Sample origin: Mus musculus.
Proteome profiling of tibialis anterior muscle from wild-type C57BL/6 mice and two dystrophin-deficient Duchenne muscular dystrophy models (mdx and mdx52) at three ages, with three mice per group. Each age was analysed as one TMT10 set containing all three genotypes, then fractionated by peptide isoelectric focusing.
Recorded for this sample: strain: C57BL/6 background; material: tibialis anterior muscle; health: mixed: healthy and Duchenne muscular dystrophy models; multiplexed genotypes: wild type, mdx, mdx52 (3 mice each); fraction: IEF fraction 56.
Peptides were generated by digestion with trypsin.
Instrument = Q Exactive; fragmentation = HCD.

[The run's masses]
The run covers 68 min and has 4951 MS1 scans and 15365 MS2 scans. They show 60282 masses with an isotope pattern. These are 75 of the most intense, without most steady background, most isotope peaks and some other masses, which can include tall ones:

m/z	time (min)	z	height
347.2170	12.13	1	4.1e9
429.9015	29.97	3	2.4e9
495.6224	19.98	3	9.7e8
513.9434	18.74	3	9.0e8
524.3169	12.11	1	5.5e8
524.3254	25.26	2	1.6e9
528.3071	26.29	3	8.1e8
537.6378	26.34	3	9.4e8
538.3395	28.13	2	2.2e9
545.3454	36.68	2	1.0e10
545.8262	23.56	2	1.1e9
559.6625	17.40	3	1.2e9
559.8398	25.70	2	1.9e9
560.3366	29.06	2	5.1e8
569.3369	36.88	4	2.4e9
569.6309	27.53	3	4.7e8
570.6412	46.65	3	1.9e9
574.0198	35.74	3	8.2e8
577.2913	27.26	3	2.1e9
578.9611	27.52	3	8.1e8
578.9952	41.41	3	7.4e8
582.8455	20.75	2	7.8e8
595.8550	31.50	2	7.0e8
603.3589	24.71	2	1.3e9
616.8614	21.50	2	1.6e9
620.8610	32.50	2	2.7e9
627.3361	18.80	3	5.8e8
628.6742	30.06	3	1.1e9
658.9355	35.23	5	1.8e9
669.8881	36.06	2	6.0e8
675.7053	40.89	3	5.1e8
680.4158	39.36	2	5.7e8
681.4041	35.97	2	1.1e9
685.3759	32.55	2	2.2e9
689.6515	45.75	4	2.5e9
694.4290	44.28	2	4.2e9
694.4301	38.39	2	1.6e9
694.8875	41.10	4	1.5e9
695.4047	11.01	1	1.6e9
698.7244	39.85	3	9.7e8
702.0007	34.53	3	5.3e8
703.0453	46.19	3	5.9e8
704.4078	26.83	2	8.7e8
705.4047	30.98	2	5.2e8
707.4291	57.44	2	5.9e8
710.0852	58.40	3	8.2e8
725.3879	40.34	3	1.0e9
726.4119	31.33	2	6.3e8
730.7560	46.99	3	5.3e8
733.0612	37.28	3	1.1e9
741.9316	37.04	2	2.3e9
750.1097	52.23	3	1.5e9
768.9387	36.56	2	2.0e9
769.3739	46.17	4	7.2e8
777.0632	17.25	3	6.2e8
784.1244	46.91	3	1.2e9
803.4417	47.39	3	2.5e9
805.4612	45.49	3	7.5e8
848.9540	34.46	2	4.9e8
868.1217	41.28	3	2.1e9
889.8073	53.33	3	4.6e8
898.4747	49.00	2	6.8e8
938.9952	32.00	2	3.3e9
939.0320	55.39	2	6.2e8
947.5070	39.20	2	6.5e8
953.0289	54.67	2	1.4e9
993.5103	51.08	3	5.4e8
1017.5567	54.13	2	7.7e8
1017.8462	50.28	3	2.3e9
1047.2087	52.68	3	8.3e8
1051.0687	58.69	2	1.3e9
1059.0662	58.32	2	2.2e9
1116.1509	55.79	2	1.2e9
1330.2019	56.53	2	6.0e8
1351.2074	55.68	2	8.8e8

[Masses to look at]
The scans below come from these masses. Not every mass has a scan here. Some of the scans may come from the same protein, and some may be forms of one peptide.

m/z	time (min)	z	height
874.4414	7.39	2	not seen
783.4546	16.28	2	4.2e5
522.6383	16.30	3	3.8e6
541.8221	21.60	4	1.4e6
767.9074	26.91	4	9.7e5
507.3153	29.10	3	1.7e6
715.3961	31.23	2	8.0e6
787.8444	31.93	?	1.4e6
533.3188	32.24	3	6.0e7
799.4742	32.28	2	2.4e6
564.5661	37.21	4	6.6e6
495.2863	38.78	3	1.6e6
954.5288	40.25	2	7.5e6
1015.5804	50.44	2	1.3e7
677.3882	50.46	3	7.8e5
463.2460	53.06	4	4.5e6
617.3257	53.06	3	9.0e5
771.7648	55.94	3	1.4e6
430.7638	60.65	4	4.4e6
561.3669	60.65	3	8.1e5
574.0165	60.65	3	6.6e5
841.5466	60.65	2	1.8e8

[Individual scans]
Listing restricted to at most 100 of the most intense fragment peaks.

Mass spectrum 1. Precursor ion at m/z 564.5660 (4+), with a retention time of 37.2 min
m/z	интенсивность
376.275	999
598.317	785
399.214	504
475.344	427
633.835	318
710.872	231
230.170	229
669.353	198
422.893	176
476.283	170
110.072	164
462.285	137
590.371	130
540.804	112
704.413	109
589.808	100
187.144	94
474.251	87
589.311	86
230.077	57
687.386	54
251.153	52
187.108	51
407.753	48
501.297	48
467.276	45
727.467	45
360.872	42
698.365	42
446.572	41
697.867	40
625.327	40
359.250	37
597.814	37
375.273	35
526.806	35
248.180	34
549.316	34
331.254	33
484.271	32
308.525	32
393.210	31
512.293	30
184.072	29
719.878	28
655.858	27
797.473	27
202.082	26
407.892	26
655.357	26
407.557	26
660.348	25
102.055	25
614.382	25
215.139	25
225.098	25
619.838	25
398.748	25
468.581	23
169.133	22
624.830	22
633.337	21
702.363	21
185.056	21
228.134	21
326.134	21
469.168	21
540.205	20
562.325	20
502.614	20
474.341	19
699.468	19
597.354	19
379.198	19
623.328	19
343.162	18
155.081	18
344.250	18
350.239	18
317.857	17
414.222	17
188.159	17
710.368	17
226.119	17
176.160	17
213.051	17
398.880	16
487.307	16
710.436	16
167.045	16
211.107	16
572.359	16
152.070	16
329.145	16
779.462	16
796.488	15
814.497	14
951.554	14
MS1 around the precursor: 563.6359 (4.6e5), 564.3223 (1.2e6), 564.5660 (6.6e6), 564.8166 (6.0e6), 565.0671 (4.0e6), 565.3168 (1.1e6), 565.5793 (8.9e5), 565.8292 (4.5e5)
Peptide: (+229.16)-RDLLSHEDAATLNDVK(+229.16) (confidence 99%)
Labelled peaks:
376.275 y(1)
598.317 b(8)²⁺
399.214 b(8)³⁺
475.344 y(2)
633.835 b(9)²⁺
710.872 b(11)-H2O²⁺
230.170 whole tag
669.353 b(10)²⁺
422.893 b(9)³⁺
476.283 b(6)²⁺
110.072 Imm-H
590.371 y(3)
540.804 b(7)²⁺
704.413 y(4)
589.808 b(8)-NH3²⁺
187.144 internal-TL-CO
589.311 b(8)-H2O²⁺
230.077 internal-ND
687.386 y(4)-NH3
251.153 b(2)²⁺
407.753 b(5)²⁺
501.297 b(2)
467.276 b(6)-H2O²⁺
727.467 b(4)
360.872 b(7)³⁺
446.572 b(10)³⁺
625.327 b(9)-NH3²⁺
359.250 y(1)-NH3
484.271 b(2)-NH3
719.878 b(11)²⁺
797.473 b(5)-NH3
202.082 internal-ND-CO
660.348 b(10)-H2O²⁺
102.055 Imm-E
614.382 b(3)
215.139 internal-TL
225.098 internal-SH
398.748 b(5)-H2O²⁺
624.830 b(9)-H2O²⁺
228.134 internal-LN
469.168 internal-SHED
699.468 a(4)
597.354 b(3)-NH3
343.162 internal-LND
317.857 b(6)³⁺
710.436 b(4)-NH3
572.359 y(3)-H2O
329.145 internal-NDV
796.488 b(5)-H2O
814.497 b(5)
951.554 b(6)

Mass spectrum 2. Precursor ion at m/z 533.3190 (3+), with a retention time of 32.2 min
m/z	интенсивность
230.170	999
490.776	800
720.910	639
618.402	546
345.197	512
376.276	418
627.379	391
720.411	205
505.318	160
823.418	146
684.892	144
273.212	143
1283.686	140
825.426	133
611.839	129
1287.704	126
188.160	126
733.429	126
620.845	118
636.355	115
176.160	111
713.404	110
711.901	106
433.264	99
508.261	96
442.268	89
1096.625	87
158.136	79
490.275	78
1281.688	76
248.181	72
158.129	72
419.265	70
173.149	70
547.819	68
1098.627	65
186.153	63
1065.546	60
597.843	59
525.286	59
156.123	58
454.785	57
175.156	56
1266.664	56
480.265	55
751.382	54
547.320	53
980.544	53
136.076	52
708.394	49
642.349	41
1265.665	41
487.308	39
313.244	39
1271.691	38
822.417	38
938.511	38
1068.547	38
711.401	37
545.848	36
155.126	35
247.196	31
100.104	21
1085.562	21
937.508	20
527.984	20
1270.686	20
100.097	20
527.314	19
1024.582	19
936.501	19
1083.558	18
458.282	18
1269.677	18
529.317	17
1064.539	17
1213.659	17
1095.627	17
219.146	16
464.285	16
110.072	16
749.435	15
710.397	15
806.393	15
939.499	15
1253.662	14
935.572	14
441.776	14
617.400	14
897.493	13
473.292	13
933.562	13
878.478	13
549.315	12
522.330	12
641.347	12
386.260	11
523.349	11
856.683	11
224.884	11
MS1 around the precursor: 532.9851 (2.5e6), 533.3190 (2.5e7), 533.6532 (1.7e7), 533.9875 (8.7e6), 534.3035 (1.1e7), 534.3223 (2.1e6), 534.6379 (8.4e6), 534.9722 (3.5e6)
Peptide: (+229.16)-DYK(+229.16)DLEK(+229.16) (confidence 99%)
Labelled peaks:
230.170 whole tag
490.776 b(4)²⁺
618.402 y(3)
345.197 b(1)
376.276 y(1)
627.379 y(6)²⁺
505.318 y(2)
611.839 b(6)²⁺
733.429 y(4)
636.355 internal-YK(+229.16)D
433.264 b(3)²⁺
508.261 b(2)
547.819 b(5)²⁺ 13C
480.265 a(2)
547.320 b(5)²⁺
980.544 b(4)
136.076 Imm-Y
487.308 y(2)-H2O
545.848 y(5)²⁺
527.314 precursor-H2O³⁺
749.435 internal-YK(+229.16)DL

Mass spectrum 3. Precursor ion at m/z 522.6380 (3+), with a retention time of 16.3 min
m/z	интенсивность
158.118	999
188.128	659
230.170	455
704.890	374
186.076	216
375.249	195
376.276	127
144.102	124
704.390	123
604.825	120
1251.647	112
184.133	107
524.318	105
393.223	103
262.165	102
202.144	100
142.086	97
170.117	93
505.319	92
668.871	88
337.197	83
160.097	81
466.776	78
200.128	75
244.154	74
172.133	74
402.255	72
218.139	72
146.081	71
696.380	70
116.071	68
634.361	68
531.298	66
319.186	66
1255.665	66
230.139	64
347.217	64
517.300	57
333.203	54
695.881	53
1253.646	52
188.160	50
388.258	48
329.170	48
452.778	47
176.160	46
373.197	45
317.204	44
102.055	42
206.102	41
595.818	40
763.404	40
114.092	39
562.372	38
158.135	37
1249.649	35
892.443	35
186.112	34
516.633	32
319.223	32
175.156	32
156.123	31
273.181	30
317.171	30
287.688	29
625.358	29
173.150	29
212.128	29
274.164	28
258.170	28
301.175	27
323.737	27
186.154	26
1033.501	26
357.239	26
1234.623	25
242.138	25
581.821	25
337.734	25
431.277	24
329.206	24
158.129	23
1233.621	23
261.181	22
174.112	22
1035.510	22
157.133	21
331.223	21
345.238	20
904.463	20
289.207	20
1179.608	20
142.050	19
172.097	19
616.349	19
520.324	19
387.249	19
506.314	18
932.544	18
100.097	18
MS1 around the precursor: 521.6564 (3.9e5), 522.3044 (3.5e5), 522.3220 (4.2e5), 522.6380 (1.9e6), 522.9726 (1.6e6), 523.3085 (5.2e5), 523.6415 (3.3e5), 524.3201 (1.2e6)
Peptide: (+229.16)-SK(+229.16)EEEEK(+229.16) (confidence 90%)
Labelled peaks:
230.170 whole tag
376.276 y(1)
505.319 y(2)
466.776 b(4)²⁺
244.154 y(2)-H2O²⁺
402.255 b(3)²⁺
634.361 y(3)
531.298 b(5)²⁺
373.197 y(4)-H2O²⁺
317.204 b(1)
102.055 Imm-E
595.818 b(6)²⁺
763.404 y(4)
892.443 y(5)
516.633 precursor-H2O³⁺
625.358 y(6)²⁺
337.734 b(2)²⁺
289.207 a(1)
616.349 y(3)-H2O
932.544 b(4)

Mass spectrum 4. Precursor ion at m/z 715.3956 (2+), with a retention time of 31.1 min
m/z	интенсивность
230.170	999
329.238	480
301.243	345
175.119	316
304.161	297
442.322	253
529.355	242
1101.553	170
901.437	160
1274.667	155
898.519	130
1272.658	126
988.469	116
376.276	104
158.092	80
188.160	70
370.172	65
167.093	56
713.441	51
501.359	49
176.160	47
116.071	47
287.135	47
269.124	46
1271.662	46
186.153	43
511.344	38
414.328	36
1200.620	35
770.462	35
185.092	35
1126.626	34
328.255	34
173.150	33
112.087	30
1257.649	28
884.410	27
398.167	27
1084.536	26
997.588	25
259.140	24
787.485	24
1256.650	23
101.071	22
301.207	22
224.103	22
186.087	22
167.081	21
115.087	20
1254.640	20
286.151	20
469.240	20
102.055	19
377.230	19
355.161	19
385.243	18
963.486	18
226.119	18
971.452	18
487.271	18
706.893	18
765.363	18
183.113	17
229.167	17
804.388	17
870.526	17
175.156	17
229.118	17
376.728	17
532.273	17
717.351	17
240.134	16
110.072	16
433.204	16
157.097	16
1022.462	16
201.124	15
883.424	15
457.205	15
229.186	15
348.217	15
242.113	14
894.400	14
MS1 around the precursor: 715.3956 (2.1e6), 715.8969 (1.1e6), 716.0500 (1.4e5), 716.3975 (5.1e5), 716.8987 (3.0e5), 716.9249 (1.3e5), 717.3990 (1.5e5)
Peptide: (+229.16)-VLSPSGQVEER (confidence 99%)
Labelled peaks:
230.170 whole tag
329.238 b(1)
301.243 a(1)
175.119 y(1)
304.161 y(2)
442.322 b(2)
529.355 b(3)
1101.553 y(10)
901.437 y(8)
898.519 b(7)
988.469 y(9)
158.092 y(1)-NH3
370.172 internal-PSGQ
713.441 b(5)
501.359 a(3)
287.135 y(2)-NH3
511.344 b(3)-H2O
414.328 a(2)
770.462 b(6)
185.092 internal-SP
1126.626 b(9)
112.087 Imm-R-NH3
884.410 y(8)-NH3
1084.536 y(10)-NH3
997.588 b(8)
101.071 Imm-Q
224.103 internal-PSG-H2O
186.087 internal-GQ
167.081 internal-SP-H2O
286.151 y(2)-H2O
469.240 internal-PSGQV
102.055 Imm-E
971.452 y(9)-NH3
183.113 internal-LS-H2O
804.388 y(7)
870.526 a(7)
229.118 internal-VE
532.273 y(4)
717.351 y(6)
433.204 y(3)
157.097 internal-SP-CO
201.124 internal-LS
883.424 y(8)-H2O
242.113 internal-PSG

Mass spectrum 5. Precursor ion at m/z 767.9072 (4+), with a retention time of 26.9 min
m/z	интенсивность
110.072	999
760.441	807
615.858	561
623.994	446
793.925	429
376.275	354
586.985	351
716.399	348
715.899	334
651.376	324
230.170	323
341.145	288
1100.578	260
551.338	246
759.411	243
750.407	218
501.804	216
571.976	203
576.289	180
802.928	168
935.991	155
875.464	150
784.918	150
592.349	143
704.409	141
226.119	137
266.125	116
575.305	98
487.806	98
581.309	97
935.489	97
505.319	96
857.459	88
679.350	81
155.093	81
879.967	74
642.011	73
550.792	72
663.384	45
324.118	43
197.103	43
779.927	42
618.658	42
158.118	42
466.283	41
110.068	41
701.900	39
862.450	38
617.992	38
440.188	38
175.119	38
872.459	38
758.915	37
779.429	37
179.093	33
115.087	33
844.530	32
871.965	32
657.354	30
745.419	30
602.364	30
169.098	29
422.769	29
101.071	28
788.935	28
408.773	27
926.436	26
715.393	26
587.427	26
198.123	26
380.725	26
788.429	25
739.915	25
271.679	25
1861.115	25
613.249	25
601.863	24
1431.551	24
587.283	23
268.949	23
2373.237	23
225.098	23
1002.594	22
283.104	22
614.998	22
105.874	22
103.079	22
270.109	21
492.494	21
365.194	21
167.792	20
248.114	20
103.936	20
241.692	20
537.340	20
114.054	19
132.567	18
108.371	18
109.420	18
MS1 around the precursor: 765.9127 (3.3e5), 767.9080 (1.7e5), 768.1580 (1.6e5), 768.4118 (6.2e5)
Peptide: (+229.16)-K(+229.16)QESAVEAESSHQVPQDPASEK(+229.16) (confidence 99%)
Labelled peaks:
110.072 Imm-H
760.441 y(5)
615.858 b(7)²⁺
623.994 b(13)³⁺
793.925 b(11)-H2O²⁺
376.275 y(1)
716.399 b(9)²⁺ 13C
715.899 b(9)²⁺
651.376 b(8)²⁺
230.170 whole tag
341.145 internal-PQD
1100.578 y(8)
551.338 b(6)²⁺
759.411 b(10)²⁺
750.407 b(10)-H2O²⁺
501.804 b(5)²⁺
802.928 b(11)²⁺
935.991 b(13)²⁺ 13C
875.464 y(6)
592.349 y(3)
226.119 internal-PQ
266.125 internal-HQ
581.309 b(12)³⁺
935.489 b(13)²⁺
505.319 y(2)
857.459 y(6)-H2O
550.792 y(8)²⁺
663.384 y(4)
197.103 internal-SH-CO
466.283 b(4)²⁺
862.450 b(12)-H2O²⁺
440.188 internal-SSHQ
844.530 b(3)
169.098 internal-PA
422.769 b(3)²⁺
101.071 Imm-Q
587.427 b(1)
198.123 internal-PQ-CO
380.725 y(5)²⁺
225.098 internal-SH
1002.594 b(5)
365.194 internal-HQV

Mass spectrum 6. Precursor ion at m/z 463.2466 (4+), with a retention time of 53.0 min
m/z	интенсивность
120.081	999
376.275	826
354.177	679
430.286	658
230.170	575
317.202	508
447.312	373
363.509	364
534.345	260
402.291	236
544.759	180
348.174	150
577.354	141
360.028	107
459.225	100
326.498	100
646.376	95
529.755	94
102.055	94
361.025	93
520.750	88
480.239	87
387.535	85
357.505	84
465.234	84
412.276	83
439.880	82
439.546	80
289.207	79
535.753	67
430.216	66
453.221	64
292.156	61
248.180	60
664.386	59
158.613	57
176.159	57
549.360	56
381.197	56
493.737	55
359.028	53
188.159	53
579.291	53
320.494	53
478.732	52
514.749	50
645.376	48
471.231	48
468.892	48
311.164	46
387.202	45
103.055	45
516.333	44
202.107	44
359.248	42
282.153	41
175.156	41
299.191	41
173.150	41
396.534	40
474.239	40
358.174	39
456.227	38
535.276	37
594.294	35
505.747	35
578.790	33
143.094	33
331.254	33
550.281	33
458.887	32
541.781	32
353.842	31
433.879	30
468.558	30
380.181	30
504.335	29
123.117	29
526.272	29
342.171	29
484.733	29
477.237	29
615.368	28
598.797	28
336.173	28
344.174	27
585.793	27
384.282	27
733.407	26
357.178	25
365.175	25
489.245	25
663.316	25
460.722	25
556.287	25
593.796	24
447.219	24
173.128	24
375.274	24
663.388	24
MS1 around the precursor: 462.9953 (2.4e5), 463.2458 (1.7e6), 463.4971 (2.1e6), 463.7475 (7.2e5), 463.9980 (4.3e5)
Peptide: (+229.16)-SLFSSIGEVESAK(+229.16) and a calcium ion in place of two protons (+37.947 Da), position not fixed by the fragments (confidence 90%)
Labelled peaks:
120.081 Imm-F
376.275 y(1)
430.286 b(2)
230.170 whole tag
317.202 b(1)
447.312 y(2)
534.345 y(3)
402.291 a(2)
577.354 b(3)
646.376 b(4)-H2O
102.055 Imm-E
412.276 b(2)-H2O
289.207 a(1)
664.386 b(4)
549.360 a(3)
493.737 y(7)²⁺
645.376 y(4)-H2O
516.333 y(3)-H2O
359.248 y(1)-NH3
594.294 y(9)²⁺ 13C
550.281 y(8)²⁺
484.733 y(7)-H2O²⁺
733.407 b(5)-H2O
593.796 y(9)²⁺
663.388 y(4)

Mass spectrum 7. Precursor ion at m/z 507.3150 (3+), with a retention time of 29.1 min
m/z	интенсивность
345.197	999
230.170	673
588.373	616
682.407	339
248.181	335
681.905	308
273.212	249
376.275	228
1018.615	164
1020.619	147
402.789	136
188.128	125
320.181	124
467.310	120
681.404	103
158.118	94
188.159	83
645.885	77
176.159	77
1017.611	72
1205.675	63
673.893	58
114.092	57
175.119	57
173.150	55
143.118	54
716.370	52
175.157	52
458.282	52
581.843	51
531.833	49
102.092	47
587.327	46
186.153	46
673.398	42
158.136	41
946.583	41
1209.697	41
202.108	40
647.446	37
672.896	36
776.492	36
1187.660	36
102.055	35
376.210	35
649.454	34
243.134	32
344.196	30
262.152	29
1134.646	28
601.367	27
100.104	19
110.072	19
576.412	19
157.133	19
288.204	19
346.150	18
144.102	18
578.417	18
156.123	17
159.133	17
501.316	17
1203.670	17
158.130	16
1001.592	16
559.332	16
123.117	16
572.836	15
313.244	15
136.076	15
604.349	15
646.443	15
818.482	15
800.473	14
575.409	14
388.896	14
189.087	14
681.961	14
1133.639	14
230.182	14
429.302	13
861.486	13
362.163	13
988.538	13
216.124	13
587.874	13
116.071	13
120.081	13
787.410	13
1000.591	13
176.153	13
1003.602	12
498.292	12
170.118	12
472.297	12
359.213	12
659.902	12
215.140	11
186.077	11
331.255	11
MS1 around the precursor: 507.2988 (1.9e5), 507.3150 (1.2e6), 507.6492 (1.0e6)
Peptide: (+229.16)-N(+0.98)LEEAK(+229.16)K(+229.16) (confidence 99%)
Labelled peaks:
345.197 b(1)
230.170 whole tag
588.373 y(6)²⁺
376.275 y(1)
402.789 y(3)²⁺
467.310 y(4)²⁺
716.370 b(4)
458.282 b(2)
531.833 y(5)²⁺
587.327 b(3)
102.055 Imm-E
501.316 precursor-H2O³⁺
559.332 a(3)
572.836 b(6)²⁺
787.410 b(5)

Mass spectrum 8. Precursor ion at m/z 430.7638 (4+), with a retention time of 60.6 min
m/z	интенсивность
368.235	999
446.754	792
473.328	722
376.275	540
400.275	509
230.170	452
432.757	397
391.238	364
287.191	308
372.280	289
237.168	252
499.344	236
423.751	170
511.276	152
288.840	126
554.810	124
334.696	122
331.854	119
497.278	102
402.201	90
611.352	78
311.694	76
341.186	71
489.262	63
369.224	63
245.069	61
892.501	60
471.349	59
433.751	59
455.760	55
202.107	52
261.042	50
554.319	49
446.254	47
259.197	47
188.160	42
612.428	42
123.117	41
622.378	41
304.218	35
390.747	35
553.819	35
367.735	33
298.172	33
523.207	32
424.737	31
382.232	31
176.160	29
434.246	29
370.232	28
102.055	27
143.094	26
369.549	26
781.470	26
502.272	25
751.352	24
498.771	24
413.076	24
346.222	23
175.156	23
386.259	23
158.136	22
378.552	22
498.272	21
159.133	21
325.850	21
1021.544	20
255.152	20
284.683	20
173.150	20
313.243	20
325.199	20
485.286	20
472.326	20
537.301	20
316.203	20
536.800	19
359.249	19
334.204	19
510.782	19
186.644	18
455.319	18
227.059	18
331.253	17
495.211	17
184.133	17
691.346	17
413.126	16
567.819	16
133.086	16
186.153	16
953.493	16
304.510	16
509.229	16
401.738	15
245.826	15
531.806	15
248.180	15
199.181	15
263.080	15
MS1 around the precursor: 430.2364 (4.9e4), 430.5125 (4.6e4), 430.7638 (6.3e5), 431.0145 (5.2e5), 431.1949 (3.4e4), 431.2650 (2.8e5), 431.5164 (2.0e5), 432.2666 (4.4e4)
Peptide: (+229.16)-GIVLLEELLPK(+229.16) and a calcium ion in place of two protons (+37.947 Da), position not fixed by the fragments (confidence 90%)
Labelled peaks:
473.328 y(2)
376.275 y(1)
400.275 b(2)
230.170 whole tag
287.191 b(1)
372.280 a(2)
237.168 y(2)²⁺
499.344 b(3)
554.810 y(7)²⁺
611.352 y(8)²⁺
489.262 y(6)-H2O²⁺
892.501 b(6)
471.349 a(3)
259.197 a(1)
612.428 b(4)
523.207 internal-LLE(+37.95)E
102.055 Imm-E
498.771 y(6)²⁺ 13C
498.272 y(6)²⁺
1021.544 b(7)
359.249 y(1)-NH3
455.319 y(2)-H2O

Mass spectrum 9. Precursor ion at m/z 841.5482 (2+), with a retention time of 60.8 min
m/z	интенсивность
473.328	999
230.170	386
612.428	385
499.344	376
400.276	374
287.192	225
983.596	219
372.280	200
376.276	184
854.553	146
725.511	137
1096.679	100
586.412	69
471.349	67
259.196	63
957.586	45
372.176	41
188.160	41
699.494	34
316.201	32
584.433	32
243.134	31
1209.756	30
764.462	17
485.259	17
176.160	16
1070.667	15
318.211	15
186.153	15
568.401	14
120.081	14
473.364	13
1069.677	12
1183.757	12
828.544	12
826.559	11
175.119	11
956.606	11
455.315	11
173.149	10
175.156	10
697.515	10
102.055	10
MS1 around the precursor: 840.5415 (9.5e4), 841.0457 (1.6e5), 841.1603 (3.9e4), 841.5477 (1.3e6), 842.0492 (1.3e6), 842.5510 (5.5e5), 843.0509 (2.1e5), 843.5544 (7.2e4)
Against scan 8, the neutral mass is about 37.94 Da lighter. Recurring here: scan 8's b(1), b(2), b(3), b(4), y(1) and y(2). Shifted by that mass: scan 8's b(6) to 854.553, b(7) to 983.596.
Peptide: (+229.16)-GIVLLEELLPK(+229.16) (confidence 99%)
Labelled peaks:
473.328 y(2)
230.170 whole tag
612.428 b(4)
499.344 b(3)
400.276 b(2)
287.192 b(1)
983.596 b(7)
372.280 a(2)
376.276 y(1)
854.553 b(6)
725.511 b(5)
1096.679 b(8)
586.412 y(3)
471.349 a(3)
259.196 a(1)
957.586 y(6)
372.176 internal-LEE
699.494 y(4)
584.433 a(4)
243.134 internal-LE
1209.756 b(9)
485.259 internal-LLEE
1070.667 y(7)
568.401 y(3)-H2O
1183.757 y(8)
828.544 y(5)
826.559 a(6)
455.315 y(2)-H2O
697.515 a(5)
102.055 Imm-E

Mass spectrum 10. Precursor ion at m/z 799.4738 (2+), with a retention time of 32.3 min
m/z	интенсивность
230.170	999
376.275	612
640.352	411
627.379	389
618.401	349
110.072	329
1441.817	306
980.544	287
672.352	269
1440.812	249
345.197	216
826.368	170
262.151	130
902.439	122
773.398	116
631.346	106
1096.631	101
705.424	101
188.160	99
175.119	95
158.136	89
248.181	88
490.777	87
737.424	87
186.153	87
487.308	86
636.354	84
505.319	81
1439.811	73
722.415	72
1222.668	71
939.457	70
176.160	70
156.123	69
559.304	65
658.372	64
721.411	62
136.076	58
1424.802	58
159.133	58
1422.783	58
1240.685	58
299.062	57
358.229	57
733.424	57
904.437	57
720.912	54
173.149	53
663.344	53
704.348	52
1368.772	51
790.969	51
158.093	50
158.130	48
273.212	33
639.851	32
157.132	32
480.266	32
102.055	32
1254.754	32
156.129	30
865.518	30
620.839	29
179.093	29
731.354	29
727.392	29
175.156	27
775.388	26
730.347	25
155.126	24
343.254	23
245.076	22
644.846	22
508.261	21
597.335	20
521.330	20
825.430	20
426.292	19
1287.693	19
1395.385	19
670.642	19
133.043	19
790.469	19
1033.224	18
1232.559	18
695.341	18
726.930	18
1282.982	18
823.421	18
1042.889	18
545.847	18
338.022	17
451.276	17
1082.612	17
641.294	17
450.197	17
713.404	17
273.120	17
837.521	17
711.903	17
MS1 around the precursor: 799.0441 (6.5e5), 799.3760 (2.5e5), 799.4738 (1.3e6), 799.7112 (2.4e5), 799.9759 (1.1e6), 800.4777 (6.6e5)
The same neutral mass as scan 2, in a different charge state and at about the same time. Recurring here: scan 2's b(4), b(4)²⁺, y(1), y(2), y(3), y(4), y(5)²⁺ and y(6)²⁺.
Peptide: (+229.16)-DYK(+229.16)DLEK(+229.16) (confidence 98%)
Labelled peaks:
230.170 whole tag
376.275 y(1)
627.379 y(6)²⁺
618.401 y(3)
980.544 b(4)
345.197 b(1)
490.777 b(4)²⁺
487.308 y(2)-H2O
636.354 internal-YK(+229.16)D
505.319 y(2)
1222.668 b(6)
136.076 Imm-Y
733.424 y(4)
480.266 a(2)
102.055 Imm-E
865.518 b(3)
508.261 b(2)
790.469 precursor-H2O²⁺
545.847 y(5)²⁺
837.521 a(3)

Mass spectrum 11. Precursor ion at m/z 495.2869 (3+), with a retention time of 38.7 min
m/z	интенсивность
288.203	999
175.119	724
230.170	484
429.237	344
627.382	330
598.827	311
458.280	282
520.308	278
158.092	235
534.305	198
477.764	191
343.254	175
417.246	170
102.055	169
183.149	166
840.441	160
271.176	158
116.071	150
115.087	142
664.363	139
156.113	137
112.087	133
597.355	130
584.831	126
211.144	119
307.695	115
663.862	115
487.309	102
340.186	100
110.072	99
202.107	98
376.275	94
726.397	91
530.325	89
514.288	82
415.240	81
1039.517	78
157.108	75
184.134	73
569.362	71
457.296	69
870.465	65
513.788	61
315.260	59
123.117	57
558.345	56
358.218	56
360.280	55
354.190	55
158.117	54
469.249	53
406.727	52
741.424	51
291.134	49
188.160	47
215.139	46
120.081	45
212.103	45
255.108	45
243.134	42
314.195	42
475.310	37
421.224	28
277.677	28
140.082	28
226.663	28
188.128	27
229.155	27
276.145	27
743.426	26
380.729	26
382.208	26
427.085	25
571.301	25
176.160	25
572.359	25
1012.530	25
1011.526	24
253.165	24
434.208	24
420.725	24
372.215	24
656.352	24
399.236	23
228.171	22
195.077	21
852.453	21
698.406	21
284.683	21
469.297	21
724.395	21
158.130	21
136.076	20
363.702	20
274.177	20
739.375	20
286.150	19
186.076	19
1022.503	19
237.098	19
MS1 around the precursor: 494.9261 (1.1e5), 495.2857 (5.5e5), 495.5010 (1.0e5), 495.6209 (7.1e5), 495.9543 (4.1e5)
Peptide: (+229.16)-LDRENPLELR (confidence 99%)
Labelled peaks:
288.203 y(2)
175.119 y(1)
230.170 whole tag
429.237 b(5)²⁺
627.382 y(5)
598.827 b(8)²⁺
458.280 b(2)
158.092 y(1)-NH3
534.305 b(7)²⁺
477.764 b(6)²⁺
343.254 b(1)
417.246 y(3)
102.055 Imm-E
183.149 internal-PL-CO
840.441 b(5)-NH3
271.176 y(2)-NH3
112.087 Imm-R-NH3
597.355 b(3)-NH3
211.144 internal-PL
307.695 b(3)²⁺
340.186 internal-PLE
726.397 b(4)-NH3
530.325 y(4)
157.108 y(1)-H2O
870.465 y(7)
513.788 y(8)²⁺
315.260 a(1)
469.249 b(6)-NH3²⁺
741.424 y(6)
215.139 internal-LE-CO
212.103 internal-NP
243.134 internal-LE
314.195 y(5)²⁺
743.426 b(4)
571.301 y(9)²⁺
420.725 b(5)-NH3²⁺
372.215 b(4)²⁺
399.236 y(3)-H2O
852.453 y(7)-H2O
724.395 y(6)-NH3
363.702 b(4)-NH3²⁺
286.150 internal-RE

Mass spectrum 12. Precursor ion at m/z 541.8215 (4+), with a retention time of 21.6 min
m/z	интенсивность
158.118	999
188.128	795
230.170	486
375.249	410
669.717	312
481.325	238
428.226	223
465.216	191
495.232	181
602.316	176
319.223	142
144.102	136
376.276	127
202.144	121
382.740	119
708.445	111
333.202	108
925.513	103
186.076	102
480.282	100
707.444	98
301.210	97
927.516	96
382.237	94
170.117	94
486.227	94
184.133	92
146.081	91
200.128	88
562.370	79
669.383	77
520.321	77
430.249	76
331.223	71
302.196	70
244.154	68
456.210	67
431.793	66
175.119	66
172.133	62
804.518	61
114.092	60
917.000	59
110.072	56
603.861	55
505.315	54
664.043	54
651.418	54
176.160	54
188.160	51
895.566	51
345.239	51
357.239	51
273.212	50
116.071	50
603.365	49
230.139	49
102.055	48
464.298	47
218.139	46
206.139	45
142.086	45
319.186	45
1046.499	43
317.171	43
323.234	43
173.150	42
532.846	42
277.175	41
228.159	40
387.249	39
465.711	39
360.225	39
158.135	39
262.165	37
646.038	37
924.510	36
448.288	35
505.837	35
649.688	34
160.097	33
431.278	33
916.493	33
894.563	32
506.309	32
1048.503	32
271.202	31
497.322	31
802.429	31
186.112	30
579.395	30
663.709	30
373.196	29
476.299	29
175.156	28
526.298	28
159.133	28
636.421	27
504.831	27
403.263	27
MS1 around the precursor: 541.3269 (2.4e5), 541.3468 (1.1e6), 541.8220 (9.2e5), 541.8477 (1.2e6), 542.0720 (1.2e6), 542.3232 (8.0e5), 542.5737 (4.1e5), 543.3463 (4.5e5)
Peptide: (+229.16)-AEGK(+229.16)DEDVK(+229.16)EK(+229.16) (confidence 90%)
Labelled peaks:
230.170 whole tag
481.325 y(4)²⁺
602.316 b(7)²⁺
376.276 y(1)
480.282 b(5)²⁺
301.210 b(1)
430.249 b(2)
244.154 y(2)-H2O²⁺
431.793 y(3)²⁺
505.315 y(2)
273.212 a(1)
603.365 y(6)²⁺
102.055 Imm-E

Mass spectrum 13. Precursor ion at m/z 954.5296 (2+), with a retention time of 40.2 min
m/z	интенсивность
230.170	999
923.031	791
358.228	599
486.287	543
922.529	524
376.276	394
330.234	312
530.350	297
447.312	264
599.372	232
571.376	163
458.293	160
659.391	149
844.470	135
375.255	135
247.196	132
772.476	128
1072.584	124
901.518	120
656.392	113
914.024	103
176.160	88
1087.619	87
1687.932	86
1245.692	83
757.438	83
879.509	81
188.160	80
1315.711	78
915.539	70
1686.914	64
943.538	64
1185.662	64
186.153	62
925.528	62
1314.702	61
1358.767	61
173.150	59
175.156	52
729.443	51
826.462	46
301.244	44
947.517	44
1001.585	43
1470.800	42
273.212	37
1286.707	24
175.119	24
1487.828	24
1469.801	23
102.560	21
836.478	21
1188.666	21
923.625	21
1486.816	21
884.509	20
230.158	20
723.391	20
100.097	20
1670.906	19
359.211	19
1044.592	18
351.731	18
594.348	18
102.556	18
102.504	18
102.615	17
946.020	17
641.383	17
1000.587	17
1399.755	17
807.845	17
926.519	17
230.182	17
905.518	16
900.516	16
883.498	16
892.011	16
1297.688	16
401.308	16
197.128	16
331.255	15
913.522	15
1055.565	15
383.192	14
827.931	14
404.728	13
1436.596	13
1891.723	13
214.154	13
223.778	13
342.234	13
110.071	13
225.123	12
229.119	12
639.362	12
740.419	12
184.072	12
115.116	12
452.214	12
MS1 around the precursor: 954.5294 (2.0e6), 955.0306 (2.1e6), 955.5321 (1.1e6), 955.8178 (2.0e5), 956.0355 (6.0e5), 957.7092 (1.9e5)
Peptide: (+229.16)-QQLGTSVELEM(+15.99)AK(+229.16) (confidence 99%)
Labelled peaks:
230.170 whole tag
923.031 precursor-CH4SO²⁺ 13C
358.228 b(1)
486.287 b(2)
922.529 precursor-CH4SO²⁺
376.276 y(1)
330.234 a(1)
530.350 y(3)-CH4SO
447.312 y(2)
599.372 b(3)
571.376 a(3)
458.293 a(2)
659.391 y(4)-CH4SO
844.470 b(6)
772.476 y(5)-CH4SO
1072.584 b(8)
901.518 y(6)-CH4SO
656.392 b(4)
1087.619 y(8)-CH4SO
1245.692 y(10)-CH4SO
757.438 b(5)
1315.711 b(10) 13C
915.539 a(7)
943.538 b(7)
1185.662 b(9)
925.528 b(7)-H2O
1314.702 b(10)
1358.767 y(11)-CH4SO
729.443 a(5)
826.462 b(6)-H2O
1286.707 a(10)
836.478 y(5)
1188.666 y(9)-CH4SO
723.391 y(4)
1044.592 a(8)
594.348 y(3)
946.020 precursor-NH3²⁺
1000.587 y(7)-CH4SO
926.519 b(7)-NH3
1297.688 b(10)-NH3
1055.565 b(8)-NH3
229.119 internal-VE
639.362 b(4)-NH3
740.419 b(5)-NH3

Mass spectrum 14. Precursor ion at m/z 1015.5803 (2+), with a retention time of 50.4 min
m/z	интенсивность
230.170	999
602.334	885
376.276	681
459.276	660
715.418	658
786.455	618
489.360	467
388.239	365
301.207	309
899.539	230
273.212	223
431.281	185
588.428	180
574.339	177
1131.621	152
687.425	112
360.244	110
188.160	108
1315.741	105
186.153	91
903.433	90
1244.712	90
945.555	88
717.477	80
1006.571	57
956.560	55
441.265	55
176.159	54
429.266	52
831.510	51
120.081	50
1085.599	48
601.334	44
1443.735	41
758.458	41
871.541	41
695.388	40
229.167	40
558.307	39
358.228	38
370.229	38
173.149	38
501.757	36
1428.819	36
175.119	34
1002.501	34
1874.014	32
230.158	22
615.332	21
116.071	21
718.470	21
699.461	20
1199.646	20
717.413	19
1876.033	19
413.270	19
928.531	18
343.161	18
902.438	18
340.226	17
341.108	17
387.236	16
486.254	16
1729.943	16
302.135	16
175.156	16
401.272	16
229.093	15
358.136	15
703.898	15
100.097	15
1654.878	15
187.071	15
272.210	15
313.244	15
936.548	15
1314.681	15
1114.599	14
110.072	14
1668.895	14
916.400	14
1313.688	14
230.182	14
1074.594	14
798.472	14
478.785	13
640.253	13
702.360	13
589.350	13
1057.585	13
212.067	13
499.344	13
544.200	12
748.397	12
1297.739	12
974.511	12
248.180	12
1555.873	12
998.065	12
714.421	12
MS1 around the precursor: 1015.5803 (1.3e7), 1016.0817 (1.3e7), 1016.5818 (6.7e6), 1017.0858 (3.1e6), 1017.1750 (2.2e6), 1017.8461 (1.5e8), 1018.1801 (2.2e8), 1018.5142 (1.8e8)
Peptide: (+229.16)-ASAE(+14.02)LALGENNEVLK(+229.16) (confidence 90%)
Labelled peaks:
230.170 whole tag
602.334 b(4)
376.276 y(1)
459.276 b(3)
715.418 b(5)
786.455 b(6)
489.360 y(2)
388.239 b(2)
301.207 b(1)
899.539 b(7)
273.212 a(1)
431.281 a(3)
588.428 y(3)
574.339 a(4)
1131.621 y(8)
687.425 a(5)
360.244 a(2)
1315.741 y(10)
1244.712 y(9)
945.555 y(6)
717.477 y(4)
1006.571 precursor-H2O²⁺
956.560 b(8)
441.265 b(3)-H2O
831.510 y(5)
1085.599 b(9)
758.458 a(6)
871.541 a(7)
370.229 b(2)-H2O
1428.819 y(11)
699.461 y(4)-H2O
1199.646 b(10)
928.531 y(6)-NH3
343.161 internal-NEV
1729.943 y(14)
302.135 internal-SAE(+14.02)
229.093 internal-NN
358.136 internal-ENN
1654.878 b(14)
187.071 internal-GE
1314.681 b(11) 13C
1114.599 y(8)-NH3
1313.688 b(11)
1074.594 y(7)
1297.739 y(10)-H2O

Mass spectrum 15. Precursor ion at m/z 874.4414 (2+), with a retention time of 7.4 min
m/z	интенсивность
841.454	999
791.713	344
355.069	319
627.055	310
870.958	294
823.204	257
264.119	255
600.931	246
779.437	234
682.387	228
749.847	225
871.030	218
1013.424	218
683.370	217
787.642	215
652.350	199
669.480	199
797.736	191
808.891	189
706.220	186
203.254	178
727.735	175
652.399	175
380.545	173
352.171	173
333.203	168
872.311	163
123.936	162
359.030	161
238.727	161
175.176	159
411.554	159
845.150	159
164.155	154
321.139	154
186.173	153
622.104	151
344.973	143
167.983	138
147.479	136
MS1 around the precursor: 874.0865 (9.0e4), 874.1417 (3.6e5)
Peptide: unassigned

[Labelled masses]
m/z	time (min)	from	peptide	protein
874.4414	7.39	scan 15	no label	-
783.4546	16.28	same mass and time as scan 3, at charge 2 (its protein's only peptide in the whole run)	(+229.16)-SK(+229.16)EEEEK(+229.16)	Znf385a (or a close relative) (rests on one peptide)
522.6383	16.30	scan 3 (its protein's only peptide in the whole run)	(+229.16)-SK(+229.16)EEEEK(+229.16)	Znf385a (or a close relative) (rests on one peptide)
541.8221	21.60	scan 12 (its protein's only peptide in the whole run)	(+229.16)-AEGK(+229.16)DEDVK(+229.16)EK(+229.16)	Pcf11 (rests on one peptide)
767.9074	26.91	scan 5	(+229.16)-K(+229.16)QESAVEAESSHQVPQDPASEK(+229.16)	Tacc2
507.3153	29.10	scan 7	(+229.16)-N(+0.98)LEEAK(+229.16)K(+229.16)	Nars1
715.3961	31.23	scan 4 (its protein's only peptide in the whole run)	(+229.16)-VLSPSGQVEER	Mrm3 (rests on one peptide)
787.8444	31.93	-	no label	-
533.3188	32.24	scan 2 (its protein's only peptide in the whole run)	(+229.16)-DYK(+229.16)DLEK(+229.16)	Mtres1 (rests on one peptide)
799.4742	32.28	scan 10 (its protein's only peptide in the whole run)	(+229.16)-DYK(+229.16)DLEK(+229.16)	Mtres1 (rests on one peptide)
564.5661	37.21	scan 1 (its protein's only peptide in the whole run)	(+229.16)-RDLLSHEDAATLNDVK(+229.16)	Mcu (rests on one peptide)
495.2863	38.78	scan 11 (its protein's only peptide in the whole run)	(+229.16)-LDRENPLELR	Arhgap9 (rests on one peptide)
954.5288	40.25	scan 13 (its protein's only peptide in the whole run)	(+229.16)-QQLGTSVELEM(+15.99)AK(+229.16)	Tmod3 (rests on one peptide)
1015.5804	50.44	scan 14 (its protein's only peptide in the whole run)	(+229.16)-ASAE(+14.02)LALGENNEVLK(+229.16)	Got2 (rests on one peptide)
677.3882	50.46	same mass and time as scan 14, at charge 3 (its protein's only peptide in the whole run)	(+229.16)-ASAE(+14.02)LALGENNEVLK(+229.16)	Got2 (rests on one peptide)
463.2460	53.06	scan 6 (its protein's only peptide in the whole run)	(+229.16)-SLFSSIGEVESAK(+229.16) with a calcium ion in place of two protons (+37.947 Da) (unlocalised)	Elavl1 (rests on one peptide)
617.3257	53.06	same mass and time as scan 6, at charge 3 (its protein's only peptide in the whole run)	(+229.16)-SLFSSIGEVESAK(+229.16) + a calcium ion in place of two protons (+37.947 Da) (site open)	Elavl1 (rests on one peptide)
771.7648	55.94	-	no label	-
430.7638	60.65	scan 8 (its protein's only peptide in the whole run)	(+229.16)-GIVLLEELLPK(+229.16) + a calcium ion in place of two protons (+37.947 Da) (site open)	Fis1 (rests on one peptide)
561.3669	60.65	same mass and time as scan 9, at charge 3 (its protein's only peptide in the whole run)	(+229.16)-GIVLLEELLPK(+229.16)	Fis1 (rests on one peptide)
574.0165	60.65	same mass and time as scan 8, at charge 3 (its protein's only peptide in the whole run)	(+229.16)-GIVLLEELLPK(+229.16), carrying a calcium ion in place of two protons (+37.947 Da) at an undetermined site	Fis1 (rests on one peptide)
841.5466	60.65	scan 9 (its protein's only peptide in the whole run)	(+229.16)-GIVLLEELLPK(+229.16)	Fis1 (rests on one peptide)